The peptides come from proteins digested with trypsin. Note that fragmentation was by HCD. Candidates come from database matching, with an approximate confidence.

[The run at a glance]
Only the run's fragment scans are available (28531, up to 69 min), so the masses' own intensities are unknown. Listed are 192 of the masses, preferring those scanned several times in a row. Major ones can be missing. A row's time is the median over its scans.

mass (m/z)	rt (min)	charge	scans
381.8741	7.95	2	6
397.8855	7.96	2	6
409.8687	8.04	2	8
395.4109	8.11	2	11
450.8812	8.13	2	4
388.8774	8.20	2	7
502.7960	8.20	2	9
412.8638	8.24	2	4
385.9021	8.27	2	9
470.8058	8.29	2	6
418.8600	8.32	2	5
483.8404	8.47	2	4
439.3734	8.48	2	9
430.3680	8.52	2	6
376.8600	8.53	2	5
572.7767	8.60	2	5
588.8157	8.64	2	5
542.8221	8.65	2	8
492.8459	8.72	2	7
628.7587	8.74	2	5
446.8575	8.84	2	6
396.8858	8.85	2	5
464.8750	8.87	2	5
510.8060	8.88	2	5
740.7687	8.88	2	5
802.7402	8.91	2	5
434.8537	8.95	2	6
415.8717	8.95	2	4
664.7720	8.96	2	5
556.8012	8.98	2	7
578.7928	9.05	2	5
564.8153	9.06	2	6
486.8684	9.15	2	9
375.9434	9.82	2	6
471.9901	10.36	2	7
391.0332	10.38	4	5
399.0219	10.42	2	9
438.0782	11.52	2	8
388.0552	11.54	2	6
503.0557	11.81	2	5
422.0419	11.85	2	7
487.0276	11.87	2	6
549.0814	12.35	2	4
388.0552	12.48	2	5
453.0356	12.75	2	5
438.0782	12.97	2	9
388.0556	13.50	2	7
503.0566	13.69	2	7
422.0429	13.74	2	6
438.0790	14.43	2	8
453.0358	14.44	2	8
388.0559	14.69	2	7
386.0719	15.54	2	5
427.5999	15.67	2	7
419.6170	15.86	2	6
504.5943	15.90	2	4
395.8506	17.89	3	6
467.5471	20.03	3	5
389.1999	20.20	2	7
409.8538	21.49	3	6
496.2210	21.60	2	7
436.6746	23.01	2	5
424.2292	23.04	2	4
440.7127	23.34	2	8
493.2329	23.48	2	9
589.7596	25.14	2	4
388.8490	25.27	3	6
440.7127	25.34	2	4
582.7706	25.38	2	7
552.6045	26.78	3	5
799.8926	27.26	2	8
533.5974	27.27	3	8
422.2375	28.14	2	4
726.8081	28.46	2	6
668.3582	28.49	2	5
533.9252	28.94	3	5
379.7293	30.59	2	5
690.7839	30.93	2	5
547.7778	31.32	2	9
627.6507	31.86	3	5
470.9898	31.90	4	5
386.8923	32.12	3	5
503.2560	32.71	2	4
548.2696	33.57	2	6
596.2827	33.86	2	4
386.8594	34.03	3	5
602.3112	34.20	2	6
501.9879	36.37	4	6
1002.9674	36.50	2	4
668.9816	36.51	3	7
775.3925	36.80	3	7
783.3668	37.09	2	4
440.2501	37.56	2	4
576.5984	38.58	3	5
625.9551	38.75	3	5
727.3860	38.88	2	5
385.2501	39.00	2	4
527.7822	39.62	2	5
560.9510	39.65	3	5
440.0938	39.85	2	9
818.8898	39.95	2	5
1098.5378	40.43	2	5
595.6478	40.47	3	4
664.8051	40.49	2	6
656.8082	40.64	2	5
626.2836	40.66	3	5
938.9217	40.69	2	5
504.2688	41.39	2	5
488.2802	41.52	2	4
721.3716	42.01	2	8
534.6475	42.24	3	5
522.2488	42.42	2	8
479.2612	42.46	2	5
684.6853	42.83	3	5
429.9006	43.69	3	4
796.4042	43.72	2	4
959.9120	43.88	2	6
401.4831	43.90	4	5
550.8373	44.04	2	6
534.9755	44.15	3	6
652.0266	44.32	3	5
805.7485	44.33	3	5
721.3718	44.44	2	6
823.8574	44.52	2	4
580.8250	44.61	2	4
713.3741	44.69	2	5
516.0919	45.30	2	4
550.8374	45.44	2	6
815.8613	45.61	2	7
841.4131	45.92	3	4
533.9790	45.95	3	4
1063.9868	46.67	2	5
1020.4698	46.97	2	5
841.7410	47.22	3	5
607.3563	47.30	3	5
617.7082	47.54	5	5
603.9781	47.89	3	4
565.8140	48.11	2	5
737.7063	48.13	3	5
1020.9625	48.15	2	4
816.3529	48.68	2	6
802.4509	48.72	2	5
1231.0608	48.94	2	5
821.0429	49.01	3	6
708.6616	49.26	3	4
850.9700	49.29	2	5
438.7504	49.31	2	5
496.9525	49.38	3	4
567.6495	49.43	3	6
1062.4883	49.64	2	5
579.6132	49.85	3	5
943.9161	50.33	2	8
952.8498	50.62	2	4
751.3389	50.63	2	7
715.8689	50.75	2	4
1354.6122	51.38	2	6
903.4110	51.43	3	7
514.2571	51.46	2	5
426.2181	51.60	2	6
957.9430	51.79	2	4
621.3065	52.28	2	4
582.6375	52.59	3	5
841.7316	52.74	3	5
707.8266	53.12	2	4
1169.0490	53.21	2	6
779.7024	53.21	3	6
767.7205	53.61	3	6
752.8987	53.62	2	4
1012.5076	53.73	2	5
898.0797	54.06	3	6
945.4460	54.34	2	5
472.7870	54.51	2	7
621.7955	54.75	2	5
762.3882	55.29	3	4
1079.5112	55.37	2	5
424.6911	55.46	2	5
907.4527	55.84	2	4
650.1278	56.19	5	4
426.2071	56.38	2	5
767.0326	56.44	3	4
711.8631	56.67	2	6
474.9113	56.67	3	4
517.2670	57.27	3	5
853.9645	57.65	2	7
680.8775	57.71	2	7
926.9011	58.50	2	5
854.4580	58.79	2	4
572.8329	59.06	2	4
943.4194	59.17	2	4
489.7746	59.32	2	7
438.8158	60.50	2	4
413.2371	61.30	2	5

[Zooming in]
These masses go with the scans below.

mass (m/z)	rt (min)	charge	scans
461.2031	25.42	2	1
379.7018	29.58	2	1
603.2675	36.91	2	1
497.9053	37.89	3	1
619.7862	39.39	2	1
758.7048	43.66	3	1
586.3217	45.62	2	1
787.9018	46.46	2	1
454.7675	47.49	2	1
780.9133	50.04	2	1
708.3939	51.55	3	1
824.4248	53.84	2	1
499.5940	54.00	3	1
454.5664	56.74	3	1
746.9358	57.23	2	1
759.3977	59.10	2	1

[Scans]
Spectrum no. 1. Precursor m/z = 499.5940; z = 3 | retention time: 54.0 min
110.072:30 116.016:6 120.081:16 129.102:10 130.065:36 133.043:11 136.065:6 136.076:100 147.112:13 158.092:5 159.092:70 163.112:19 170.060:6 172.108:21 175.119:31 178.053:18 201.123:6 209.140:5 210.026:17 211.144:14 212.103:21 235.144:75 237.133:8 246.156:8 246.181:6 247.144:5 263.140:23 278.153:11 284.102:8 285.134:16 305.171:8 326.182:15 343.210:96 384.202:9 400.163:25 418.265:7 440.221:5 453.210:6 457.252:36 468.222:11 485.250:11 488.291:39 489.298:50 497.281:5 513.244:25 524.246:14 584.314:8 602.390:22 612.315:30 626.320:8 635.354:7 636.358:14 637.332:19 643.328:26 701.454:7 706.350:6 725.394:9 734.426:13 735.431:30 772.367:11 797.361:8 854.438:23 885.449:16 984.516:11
Assigned peaks:
* 175.12 = y1
* 246.16 = y2
* 343.21 = y3
* 172.11 = y3^2+
* 457.25 = y4
* 643.33 = y5
* 772.37 = y6
* 885.45 = y7
* 984.52 = y8
* 513.24 = b4
* 612.32 = b5
* 725.39 = b6
* 854.44 = b7
* 626.32 = b10^2+
* 158.09 = y1-NH3
* 326.18 = y3-NH3
* 440.22 = y4-NH3
* 201.12 = a2
* 485.25 = a4
* 584.31 = a5
* 384.20 = internal FHV
* 400.16 = internal DFH
* 110.07 = immonium H
* 120.08 = immonium F
* 159.09 = immonium W
Candidate peptides: {"LDFHVLEWNPAR": 0.99}
Likely also present: SLHDALC[Carbamidomethyl]VLAATVK (3+, m/z 499.94): y1 147.11, y2 246.18, y4 418.27, b4 453.21, b5 524.25, y6 602.39, b6 637.33, y7 701.45, b7 797.36

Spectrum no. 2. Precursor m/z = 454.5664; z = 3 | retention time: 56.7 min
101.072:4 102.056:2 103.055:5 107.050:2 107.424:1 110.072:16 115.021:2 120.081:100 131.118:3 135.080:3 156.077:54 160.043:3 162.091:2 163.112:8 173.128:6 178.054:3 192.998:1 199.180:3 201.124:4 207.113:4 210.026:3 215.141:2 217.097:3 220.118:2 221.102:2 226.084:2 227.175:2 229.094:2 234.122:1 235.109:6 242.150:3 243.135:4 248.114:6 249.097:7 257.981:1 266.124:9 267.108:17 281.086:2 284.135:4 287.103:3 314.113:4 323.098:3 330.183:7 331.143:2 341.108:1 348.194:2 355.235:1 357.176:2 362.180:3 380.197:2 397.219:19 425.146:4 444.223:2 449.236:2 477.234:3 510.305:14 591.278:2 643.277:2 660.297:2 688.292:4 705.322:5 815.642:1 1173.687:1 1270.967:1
Assigned peaks: no assignments
Candidate peptides: unknown

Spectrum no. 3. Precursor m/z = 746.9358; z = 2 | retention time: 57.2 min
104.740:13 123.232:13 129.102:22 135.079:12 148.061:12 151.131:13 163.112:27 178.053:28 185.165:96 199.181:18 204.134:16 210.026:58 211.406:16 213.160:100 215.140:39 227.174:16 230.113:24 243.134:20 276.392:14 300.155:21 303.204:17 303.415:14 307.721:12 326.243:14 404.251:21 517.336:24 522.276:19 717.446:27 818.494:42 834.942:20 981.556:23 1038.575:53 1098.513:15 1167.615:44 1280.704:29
Assigned peaks:
* 204.13 = y2
* 303.20 = y3
* 404.25 = y4
* 517.34 = y5
* 717.45 = y7
* 818.49 = y8
* 981.56 = y9
* 1038.58 = y10
* 1167.62 = y11
* 1280.70 = y12
* 213.16 = b2
* 326.24 = b3
* 129.10 = y1-H2O
* 185.17 = a2
* 199.18 = internal LL-CO
* 215.14 = internal LT
* 227.17 = internal LL
* 243.13 = internal LE
* 300.16 = internal LEG
Candidate peptides: {"VLLEGYTSILTVGK": 0.99}

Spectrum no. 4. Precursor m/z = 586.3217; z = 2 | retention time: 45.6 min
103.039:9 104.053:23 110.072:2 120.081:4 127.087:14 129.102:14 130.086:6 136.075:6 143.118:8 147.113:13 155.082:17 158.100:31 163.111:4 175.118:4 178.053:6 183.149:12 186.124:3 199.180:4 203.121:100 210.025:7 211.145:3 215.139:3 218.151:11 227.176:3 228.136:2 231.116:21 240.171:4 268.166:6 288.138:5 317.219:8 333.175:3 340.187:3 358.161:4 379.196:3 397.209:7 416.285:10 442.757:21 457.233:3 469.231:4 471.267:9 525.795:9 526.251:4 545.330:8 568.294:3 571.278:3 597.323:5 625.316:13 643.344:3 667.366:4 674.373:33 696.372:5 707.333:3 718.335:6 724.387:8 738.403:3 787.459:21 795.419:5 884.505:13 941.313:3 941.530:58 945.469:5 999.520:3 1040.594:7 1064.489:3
Assigned peaks:
* 147.11 = y1
* 218.15 = y2
* 317.22 = y3
* 416.29 = y4
* 545.33 = y5
* 674.37 = y6
* 787.46 = y7
* 884.51 = y8
* 442.76 = y8^2+
* 941.53 = y9
* 471.27 = y9^2+
* 1040.59 = y10
* 231.12 = b2
* 288.14 = b3
* 129.10 = y1-H2O
* 130.09 = y1-NH3
* 203.12 = a2
* 127.09 = internal GP-CO
* 155.08 = internal GP
* 183.15 = internal PI-CO
* 211.15 = internal PI
* 268.17 = internal GPI
* 340.19 = internal PIE
* 358.16 = internal EEV
* 397.21 = internal GPIE
* 457.23 = internal EEVV
* 469.23 = internal PIEE
* 568.29 = internal PIEEV
* 667.37 = internal PIEEVV
* 104.05 = immonium M
Candidate peptides: {"MVGPIEEVVAK": 0.99}

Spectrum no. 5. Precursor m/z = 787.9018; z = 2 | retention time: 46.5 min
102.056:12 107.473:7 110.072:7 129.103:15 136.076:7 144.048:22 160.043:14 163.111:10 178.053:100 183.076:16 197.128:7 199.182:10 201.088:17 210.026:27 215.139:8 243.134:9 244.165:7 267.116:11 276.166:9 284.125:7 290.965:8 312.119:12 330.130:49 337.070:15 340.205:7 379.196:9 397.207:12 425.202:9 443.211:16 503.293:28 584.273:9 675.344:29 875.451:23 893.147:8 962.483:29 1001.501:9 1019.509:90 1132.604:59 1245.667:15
Assigned peaks:
* 276.17 = y2
* 503.29 = y5
* 675.34 = y7
* 875.45 = y9
* 962.48 = y10
* 1019.51 = y11
* 1132.60 = y12
* 1245.67 = y13
* 201.09 = b2
* 330.13 = b3
* 443.21 = b4
* 1001.50 = y11-H2O
* 183.08 = b2-H2O
* 312.12 = b3-H2O
* 425.20 = b4-H2O
* 102.06 = a1
* 215.14 = internal EI-CO
* 243.13 = internal EI
Candidate peptides: {"EAEILGSSLGDGAVTR": 0.99}

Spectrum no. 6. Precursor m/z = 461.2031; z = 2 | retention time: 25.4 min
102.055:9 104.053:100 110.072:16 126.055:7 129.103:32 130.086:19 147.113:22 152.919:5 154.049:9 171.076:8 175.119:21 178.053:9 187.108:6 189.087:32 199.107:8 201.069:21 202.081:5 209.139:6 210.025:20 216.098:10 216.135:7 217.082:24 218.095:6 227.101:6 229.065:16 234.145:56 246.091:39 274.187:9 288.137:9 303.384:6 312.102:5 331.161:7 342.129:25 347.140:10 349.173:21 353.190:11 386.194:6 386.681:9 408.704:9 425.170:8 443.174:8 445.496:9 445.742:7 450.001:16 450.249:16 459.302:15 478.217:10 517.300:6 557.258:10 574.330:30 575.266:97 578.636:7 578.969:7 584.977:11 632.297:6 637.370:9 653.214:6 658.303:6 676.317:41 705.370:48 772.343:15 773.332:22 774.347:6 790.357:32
Assigned peaks:
* 147.11 = y1
* 234.15 = y2
* 349.17 = y3
* 478.22 = y4
* 575.27 = y5
* 288.14 = y5^2+
* 676.32 = y6
* 790.36 = y7
* 246.09 = b2
* 347.14 = b3
* 129.10 = y1-H2O
* 130.09 = y1-NH3
* 216.14 = y2-H2O
* 331.16 = y3-H2O
* 557.26 = y5-H2O
* 658.30 = y6-H2O
* 772.34 = y7-H2O
* 773.33 = y7-NH3
* 386.68 = y7-H2O^2+
* 229.07 = b2-NH3
* 218.10 = a2
* 199.11 = internal TP
* 216.10 = internal NT
* 342.13 = internal PED
* 102.06 = immonium E
* 104.05 = immonium M
Candidate peptides: {"MNTPEDSK": 0.99}

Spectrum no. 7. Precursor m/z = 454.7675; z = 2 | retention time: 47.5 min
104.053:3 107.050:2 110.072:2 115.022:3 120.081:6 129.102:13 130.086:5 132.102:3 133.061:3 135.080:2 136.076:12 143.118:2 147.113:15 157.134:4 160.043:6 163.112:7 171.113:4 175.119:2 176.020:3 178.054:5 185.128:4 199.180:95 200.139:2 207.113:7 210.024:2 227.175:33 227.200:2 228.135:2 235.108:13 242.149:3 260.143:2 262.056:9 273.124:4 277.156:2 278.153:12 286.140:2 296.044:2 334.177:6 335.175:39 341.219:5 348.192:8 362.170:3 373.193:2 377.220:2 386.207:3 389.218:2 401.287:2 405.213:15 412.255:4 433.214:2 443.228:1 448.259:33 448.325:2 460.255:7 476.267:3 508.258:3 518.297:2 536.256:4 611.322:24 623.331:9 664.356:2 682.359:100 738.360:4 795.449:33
Assigned peaks:
* 147.11 = y1
* 278.15 = y2
* 335.18 = y3
* 448.26 = y4
* 611.32 = y5
* 682.36 = y6
* 795.45 = y7
* 227.18 = b2
* 129.10 = y1-H2O
* 130.09 = y1-NH3
* 260.14 = y2-H2O
* 199.18 = a2
* 143.12 = internal LG-CO
* 157.13 = internal LA-CO
* 171.11 = internal LG
* 185.13 = internal LA
* 207.11 = internal AY-CO
* 235.11 = internal AY
* 277.16 = internal YL
* 334.18 = internal YLG
* 348.19 = internal LAY
* 405.21 = internal AYLG
* 104.05 = immonium M
* 136.08 = immonium Y
Candidate peptides: {"LLAYLGMK": 0.99}

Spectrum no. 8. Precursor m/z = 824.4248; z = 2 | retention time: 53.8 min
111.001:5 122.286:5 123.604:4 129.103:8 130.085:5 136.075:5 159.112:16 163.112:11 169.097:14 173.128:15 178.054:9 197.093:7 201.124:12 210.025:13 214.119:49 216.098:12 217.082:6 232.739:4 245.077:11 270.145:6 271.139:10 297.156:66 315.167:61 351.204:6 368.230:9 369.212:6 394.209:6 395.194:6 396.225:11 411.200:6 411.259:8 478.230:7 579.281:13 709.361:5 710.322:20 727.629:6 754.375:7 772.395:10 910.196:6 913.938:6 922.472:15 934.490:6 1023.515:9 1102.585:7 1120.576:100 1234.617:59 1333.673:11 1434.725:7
Assigned peaks:
* 478.23 = y4
* 579.28 = y5
* 710.32 = y6
* 922.47 = y8
* 1023.52 = y9
* 1120.58 = y10
* 1234.62 = y11
* 1333.67 = y12
* 1434.73 = y13
* 214.12 = b2
* 315.17 = b3
* 129.10 = y1-H2O
* 130.09 = y1-NH3
* 201.12 = y2-NH3
* 197.09 = b2-NH3
* 297.16 = b3-H2O
* 396.23 = b4-H2O
* 216.10 = internal NT
* 411.26 = internal PTVI
Candidate peptides: {"VNTVNPTVIMTEMAK": 0.99}

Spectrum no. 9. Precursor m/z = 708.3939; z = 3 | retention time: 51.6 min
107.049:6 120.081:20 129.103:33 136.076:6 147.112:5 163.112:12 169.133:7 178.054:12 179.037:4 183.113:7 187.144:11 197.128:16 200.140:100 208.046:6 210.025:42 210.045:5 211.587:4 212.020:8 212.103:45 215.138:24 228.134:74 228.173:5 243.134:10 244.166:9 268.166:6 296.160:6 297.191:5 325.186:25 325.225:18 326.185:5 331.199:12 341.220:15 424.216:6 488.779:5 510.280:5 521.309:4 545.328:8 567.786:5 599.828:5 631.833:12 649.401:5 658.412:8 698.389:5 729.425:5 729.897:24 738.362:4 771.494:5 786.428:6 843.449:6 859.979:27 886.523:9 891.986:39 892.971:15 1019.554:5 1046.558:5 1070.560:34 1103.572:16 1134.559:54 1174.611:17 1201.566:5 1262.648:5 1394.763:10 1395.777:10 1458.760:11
Assigned peaks:
* 738.36 = y6
* 1134.56 = y10
* 567.79 = y10^2+
* 1262.65 = y11
* 631.83 = y11^2+
* 1458.76 = y13
* 729.90 = y13^2+
* 786.43 = y14^2+
* 843.45 = y15^2+
* 891.99 = y16^2+
* 228.13 = b2
* 341.22 = b3
* 1070.56 = y10-CH4SO
* 859.98 = y16-CH4SO^2+
* 200.14 = a2
* 268.17 = internal PGL
* 325.19 = internal IPN
* 325.23 = internal PVK
* 521.31 = internal PNLPV
* 649.40 = internal PNLPVK
* 136.08 = immonium Y
Candidate peptides: {"NIIPNLPVKPGLEGYVM[Oxidation]PR": 0.90}
Likely also present: ELAGC[Carbamidomethyl]DLLTISPK (2+, m/z 708.87): y1 147.11, b2 243.13, y2 244.17, y3 331.20, y5 545.33, y6 658.41, y7 771.49, y8 886.52, y9 1046.56, y10 1103.57, y11 1174.61

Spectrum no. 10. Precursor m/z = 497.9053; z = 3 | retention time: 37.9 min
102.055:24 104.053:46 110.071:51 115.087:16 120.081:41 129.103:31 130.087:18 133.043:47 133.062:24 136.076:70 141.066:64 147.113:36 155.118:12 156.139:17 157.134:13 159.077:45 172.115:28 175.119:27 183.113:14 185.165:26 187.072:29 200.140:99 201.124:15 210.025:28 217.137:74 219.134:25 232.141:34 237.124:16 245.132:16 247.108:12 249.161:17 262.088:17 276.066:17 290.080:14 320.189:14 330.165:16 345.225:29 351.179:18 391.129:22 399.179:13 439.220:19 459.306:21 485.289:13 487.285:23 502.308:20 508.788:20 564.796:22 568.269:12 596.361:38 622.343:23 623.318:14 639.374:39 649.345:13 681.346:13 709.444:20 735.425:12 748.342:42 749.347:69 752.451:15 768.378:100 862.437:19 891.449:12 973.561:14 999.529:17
Assigned peaks:
* 175.12 = y1
* 232.14 = y2
* 345.23 = y3
* 502.31 = y4
* 639.37 = y5
* 320.19 = y5^2+
* 752.45 = y6
* 508.79 = y8^2+
* 187.07 = b2
* 485.29 = y4-NH3
* 622.34 = y5-NH3
* 735.43 = y6-NH3
* 999.53 = y8-NH3
* 564.80 = y9-NH3^2+
* 159.08 = a2
* 391.13 = internal C[Carbamidomethyl]ET
* 102.06 = immonium E
* 110.07 = immonium H
* 133.04 = immonium C(cam)
* 136.08 = immonium Y
Candidate peptides: {"ADC[Carbamidomethyl]ETYLHR[Deamidated]IGR": 0.90}

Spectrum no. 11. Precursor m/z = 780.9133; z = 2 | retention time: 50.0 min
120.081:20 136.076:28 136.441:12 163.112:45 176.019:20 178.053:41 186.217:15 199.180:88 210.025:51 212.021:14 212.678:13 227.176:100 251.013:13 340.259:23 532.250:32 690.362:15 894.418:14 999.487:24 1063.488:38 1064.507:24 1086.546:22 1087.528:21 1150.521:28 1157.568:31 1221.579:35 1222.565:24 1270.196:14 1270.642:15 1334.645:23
Assigned peaks:
* 690.36 = y6
* 1063.49 = y9
* 532.25 = y9^2+
* 1150.52 = y10
* 1221.58 = y11
* 1334.65 = y12
* 227.18 = b2
* 340.26 = b3
* 999.49 = y9-CH4SO
* 1157.57 = y11-CH4SO
* 1270.64 = y12-CH4SO
* 199.18 = a2
Candidate peptides: {"LIIASPM[Oxidation]ELSDEVK": 0.90}

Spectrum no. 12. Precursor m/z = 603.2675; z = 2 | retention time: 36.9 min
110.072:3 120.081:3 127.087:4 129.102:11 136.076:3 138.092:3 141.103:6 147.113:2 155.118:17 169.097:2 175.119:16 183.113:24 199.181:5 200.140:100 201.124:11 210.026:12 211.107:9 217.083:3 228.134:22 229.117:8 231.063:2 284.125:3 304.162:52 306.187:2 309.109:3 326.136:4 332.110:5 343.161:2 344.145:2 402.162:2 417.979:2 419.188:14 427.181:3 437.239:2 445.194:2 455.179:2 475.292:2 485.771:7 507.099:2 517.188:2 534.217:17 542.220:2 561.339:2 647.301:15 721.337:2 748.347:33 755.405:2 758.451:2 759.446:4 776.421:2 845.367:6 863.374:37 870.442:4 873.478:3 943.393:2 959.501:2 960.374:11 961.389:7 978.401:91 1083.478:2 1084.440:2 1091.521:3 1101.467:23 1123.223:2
Assigned peaks:
* 175.12 = y1
* 304.16 = y2
* 419.19 = y3
* 534.22 = y4
* 647.30 = y5
* 748.35 = y6
* 863.37 = y7
* 978.40 = y8
* 228.13 = b2
* 343.16 = b3
* 402.16 = y3-NH3
* 517.19 = y4-NH3
* 845.37 = y7-H2O
* 211.11 = b2-NH3
* 326.14 = b3-NH3
* 200.14 = a2
* 201.12 = internal LD-CO
* 217.08 = internal DT
* 229.12 = internal LD
* 231.06 = internal DD
* 332.11 = internal DDT
* 344.15 = internal LDD
* 445.19 = internal LDDT
Candidate peptides: {"NLDDTIDDER": 0.99}

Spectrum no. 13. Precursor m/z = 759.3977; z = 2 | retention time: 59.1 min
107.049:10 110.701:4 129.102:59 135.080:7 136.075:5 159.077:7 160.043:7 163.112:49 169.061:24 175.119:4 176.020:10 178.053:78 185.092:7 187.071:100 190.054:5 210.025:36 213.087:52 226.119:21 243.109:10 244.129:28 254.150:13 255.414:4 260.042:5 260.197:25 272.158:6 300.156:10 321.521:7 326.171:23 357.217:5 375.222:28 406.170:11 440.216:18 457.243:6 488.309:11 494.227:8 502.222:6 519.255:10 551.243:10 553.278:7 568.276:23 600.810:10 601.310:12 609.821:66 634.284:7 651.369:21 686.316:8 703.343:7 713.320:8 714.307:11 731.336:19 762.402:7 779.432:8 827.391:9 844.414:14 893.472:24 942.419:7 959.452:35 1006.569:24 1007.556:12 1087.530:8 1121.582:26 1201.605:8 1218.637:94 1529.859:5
Assigned peaks:
* 260.20 = y2
* 375.22 = y3
* 488.31 = y4
* 651.37 = y5
* 779.43 = y6
* 893.47 = y7
* 1121.58 = y9
* 1218.64 = y10
* 609.82 = y10^2+
* 187.07 = b2
* 300.16 = b3
* 357.22 = y3-H2O
* 762.40 = y6-NH3
* 1201.61 = y10-NH3
* 601.31 = y10-NH3^2+
* 169.06 = b2-H2O
* 494.23 = b5-H2O
* 159.08 = a2
* 272.16 = a3
* 185.09 = internal PD-CO
* 213.09 = internal PD
* 243.11 = internal NQ
* 244.13 = internal DK
* 326.17 = internal LPD
* 406.17 = internal NQY
* 440.22 = internal PDLN
* 519.26 = internal LNQY
* 568.28 = internal PDLNQ
* 731.34 = internal PDLNQY
* 136.08 = immonium Y
Candidate peptides: {"EGLPDLNQYLDKL": 0.99}

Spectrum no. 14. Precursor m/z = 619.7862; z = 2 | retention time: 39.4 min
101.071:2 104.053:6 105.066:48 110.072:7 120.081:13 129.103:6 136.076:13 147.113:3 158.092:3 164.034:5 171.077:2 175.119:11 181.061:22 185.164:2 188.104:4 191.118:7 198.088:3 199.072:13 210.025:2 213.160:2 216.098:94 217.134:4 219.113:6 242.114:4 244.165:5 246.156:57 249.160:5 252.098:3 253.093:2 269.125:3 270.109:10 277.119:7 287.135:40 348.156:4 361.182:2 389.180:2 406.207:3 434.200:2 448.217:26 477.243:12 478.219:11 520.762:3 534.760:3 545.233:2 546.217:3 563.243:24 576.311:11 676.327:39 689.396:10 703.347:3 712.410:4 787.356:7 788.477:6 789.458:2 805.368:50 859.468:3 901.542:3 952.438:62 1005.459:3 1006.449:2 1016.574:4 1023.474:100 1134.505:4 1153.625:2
Assigned peaks:
* 175.12 = y1
* 246.16 = y2
* 361.18 = y3
* 448.22 = y4
* 805.37 = y7
* 952.44 = y8
* 1023.47 = y9
* 216.10 = b2
* 287.14 = b3
* 434.20 = b4
* 563.24 = b5
* 676.33 = b6
* 158.09 = y1-NH3
* 787.36 = y7-H2O
* 1005.46 = y9-H2O
* 1006.45 = y9-NH3
* 1134.51 = y10-NH3
* 198.09 = b2-H2O
* 199.07 = b2-NH3
* 269.13 = b3-H2O
* 270.11 = b3-NH3
* 545.23 = b5-H2O
* 546.22 = b5-NH3
* 188.10 = a2
* 406.21 = a4
* 191.12 = internal AF-CO
* 219.11 = internal AF
* 277.12 = internal FE
* 348.16 = internal AFE
* 101.07 = immonium Q
* 120.08 = immonium F
Candidate peptides: {"SQAFELDSDAR": 0.99}

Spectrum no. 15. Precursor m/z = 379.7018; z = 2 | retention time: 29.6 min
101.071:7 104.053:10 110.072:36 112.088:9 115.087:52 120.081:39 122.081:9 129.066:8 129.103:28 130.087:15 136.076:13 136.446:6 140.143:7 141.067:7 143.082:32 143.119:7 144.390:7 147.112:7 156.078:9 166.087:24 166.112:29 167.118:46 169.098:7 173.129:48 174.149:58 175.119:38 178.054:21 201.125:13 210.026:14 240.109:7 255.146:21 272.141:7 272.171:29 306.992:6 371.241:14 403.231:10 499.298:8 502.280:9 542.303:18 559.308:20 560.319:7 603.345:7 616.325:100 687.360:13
Assigned peaks:
* 175.12 = y1
* 272.17 = y2
* 371.24 = y3
* 502.28 = y4
* 559.31 = y5
* 616.33 = y6
* 687.36 = y7
* 143.08 = b2
* 255.15 = y2-NH3
* 115.09 = a2
* 104.05 = immonium M
* 112.09 = immonium R-NH3
Candidate peptides: {"AAGGMVPR": 0.99}

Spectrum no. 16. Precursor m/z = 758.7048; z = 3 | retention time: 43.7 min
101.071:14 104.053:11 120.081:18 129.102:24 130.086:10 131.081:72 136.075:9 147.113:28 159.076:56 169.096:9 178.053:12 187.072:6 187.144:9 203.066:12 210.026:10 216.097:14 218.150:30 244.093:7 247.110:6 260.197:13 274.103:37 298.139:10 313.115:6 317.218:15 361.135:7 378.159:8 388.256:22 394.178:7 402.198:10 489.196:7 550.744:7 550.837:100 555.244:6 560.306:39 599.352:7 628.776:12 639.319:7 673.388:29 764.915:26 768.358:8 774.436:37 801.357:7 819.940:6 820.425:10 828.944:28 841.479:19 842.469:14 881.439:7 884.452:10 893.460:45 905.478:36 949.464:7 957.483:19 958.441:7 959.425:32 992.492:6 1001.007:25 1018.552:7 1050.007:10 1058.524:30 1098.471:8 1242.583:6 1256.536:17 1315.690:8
Assigned peaks:
* 147.11 = y1
* 218.15 = y2
* 317.22 = y3
* 388.26 = y4
* 560.31 = y6
* 673.39 = y7
* 774.44 = y8
* 905.48 = y9
* 1018.55 = y10
* 1315.69 = y13
* 764.92 = y15^2+
* 828.94 = y16^2+
* 893.46 = y17^2+
* 957.48 = y18^2+
* 1001.01 = y19^2+
* 1058.52 = y20^2+
* 159.08 = b2
* 274.10 = b3
* 361.14 = b4
* 489.20 = b5
* 959.43 = b9
* 1256.54 = b12
* 628.78 = b12^2+
* 801.36 = b15^2+
* 129.10 = y1-H2O
* 130.09 = y1-NH3
* 819.94 = y16-H2O^2+
* 820.43 = y16-NH3^2+
* 884.45 = y17-H2O^2+
* 992.49 = y19-NH3^2+
* 1050.01 = y20-NH3^2+
* 555.24 = b11-H2O^2+
* 131.08 = a2
* 169.10 = internal PA
* 187.07 = internal AD
* 203.07 = internal DS
* 216.10 = internal SQ
* 244.09 = internal GDA
* 298.14 = internal PAE
* 101.07 = immonium Q
* 104.05 = immonium M
Candidate peptides: {"SADSQEQGRPAEIMTIGDAVAK": 0.99}

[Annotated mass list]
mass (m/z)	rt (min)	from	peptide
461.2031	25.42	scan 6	MNTPEDSK
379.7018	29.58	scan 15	AAGGMVPR
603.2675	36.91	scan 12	NLDDTIDDER
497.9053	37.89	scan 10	ADC[Carbamidomethyl]ETYLHR[Deamidated]IGR
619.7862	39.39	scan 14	SQAFELDSDAR
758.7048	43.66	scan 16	SADSQEQGRPAEIMTIGDAVAK
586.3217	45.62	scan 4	MVGPIEEVVAK
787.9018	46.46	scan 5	EAEILGSSLGDGAVTR
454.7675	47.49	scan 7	LLAYLGMK
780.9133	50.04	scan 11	LIIASPM[Oxidation]ELSDEVK
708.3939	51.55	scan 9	NIIPNLPVKPGLEGYVM[Oxidation]PR
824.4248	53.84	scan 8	VNTVNPTVIMTEMAK
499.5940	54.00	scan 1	LDFHVLEWNPAR
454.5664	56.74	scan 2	unlabelled
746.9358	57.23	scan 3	VLLEGYTSILTVGK
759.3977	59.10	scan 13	EGLPDLNQYLDKL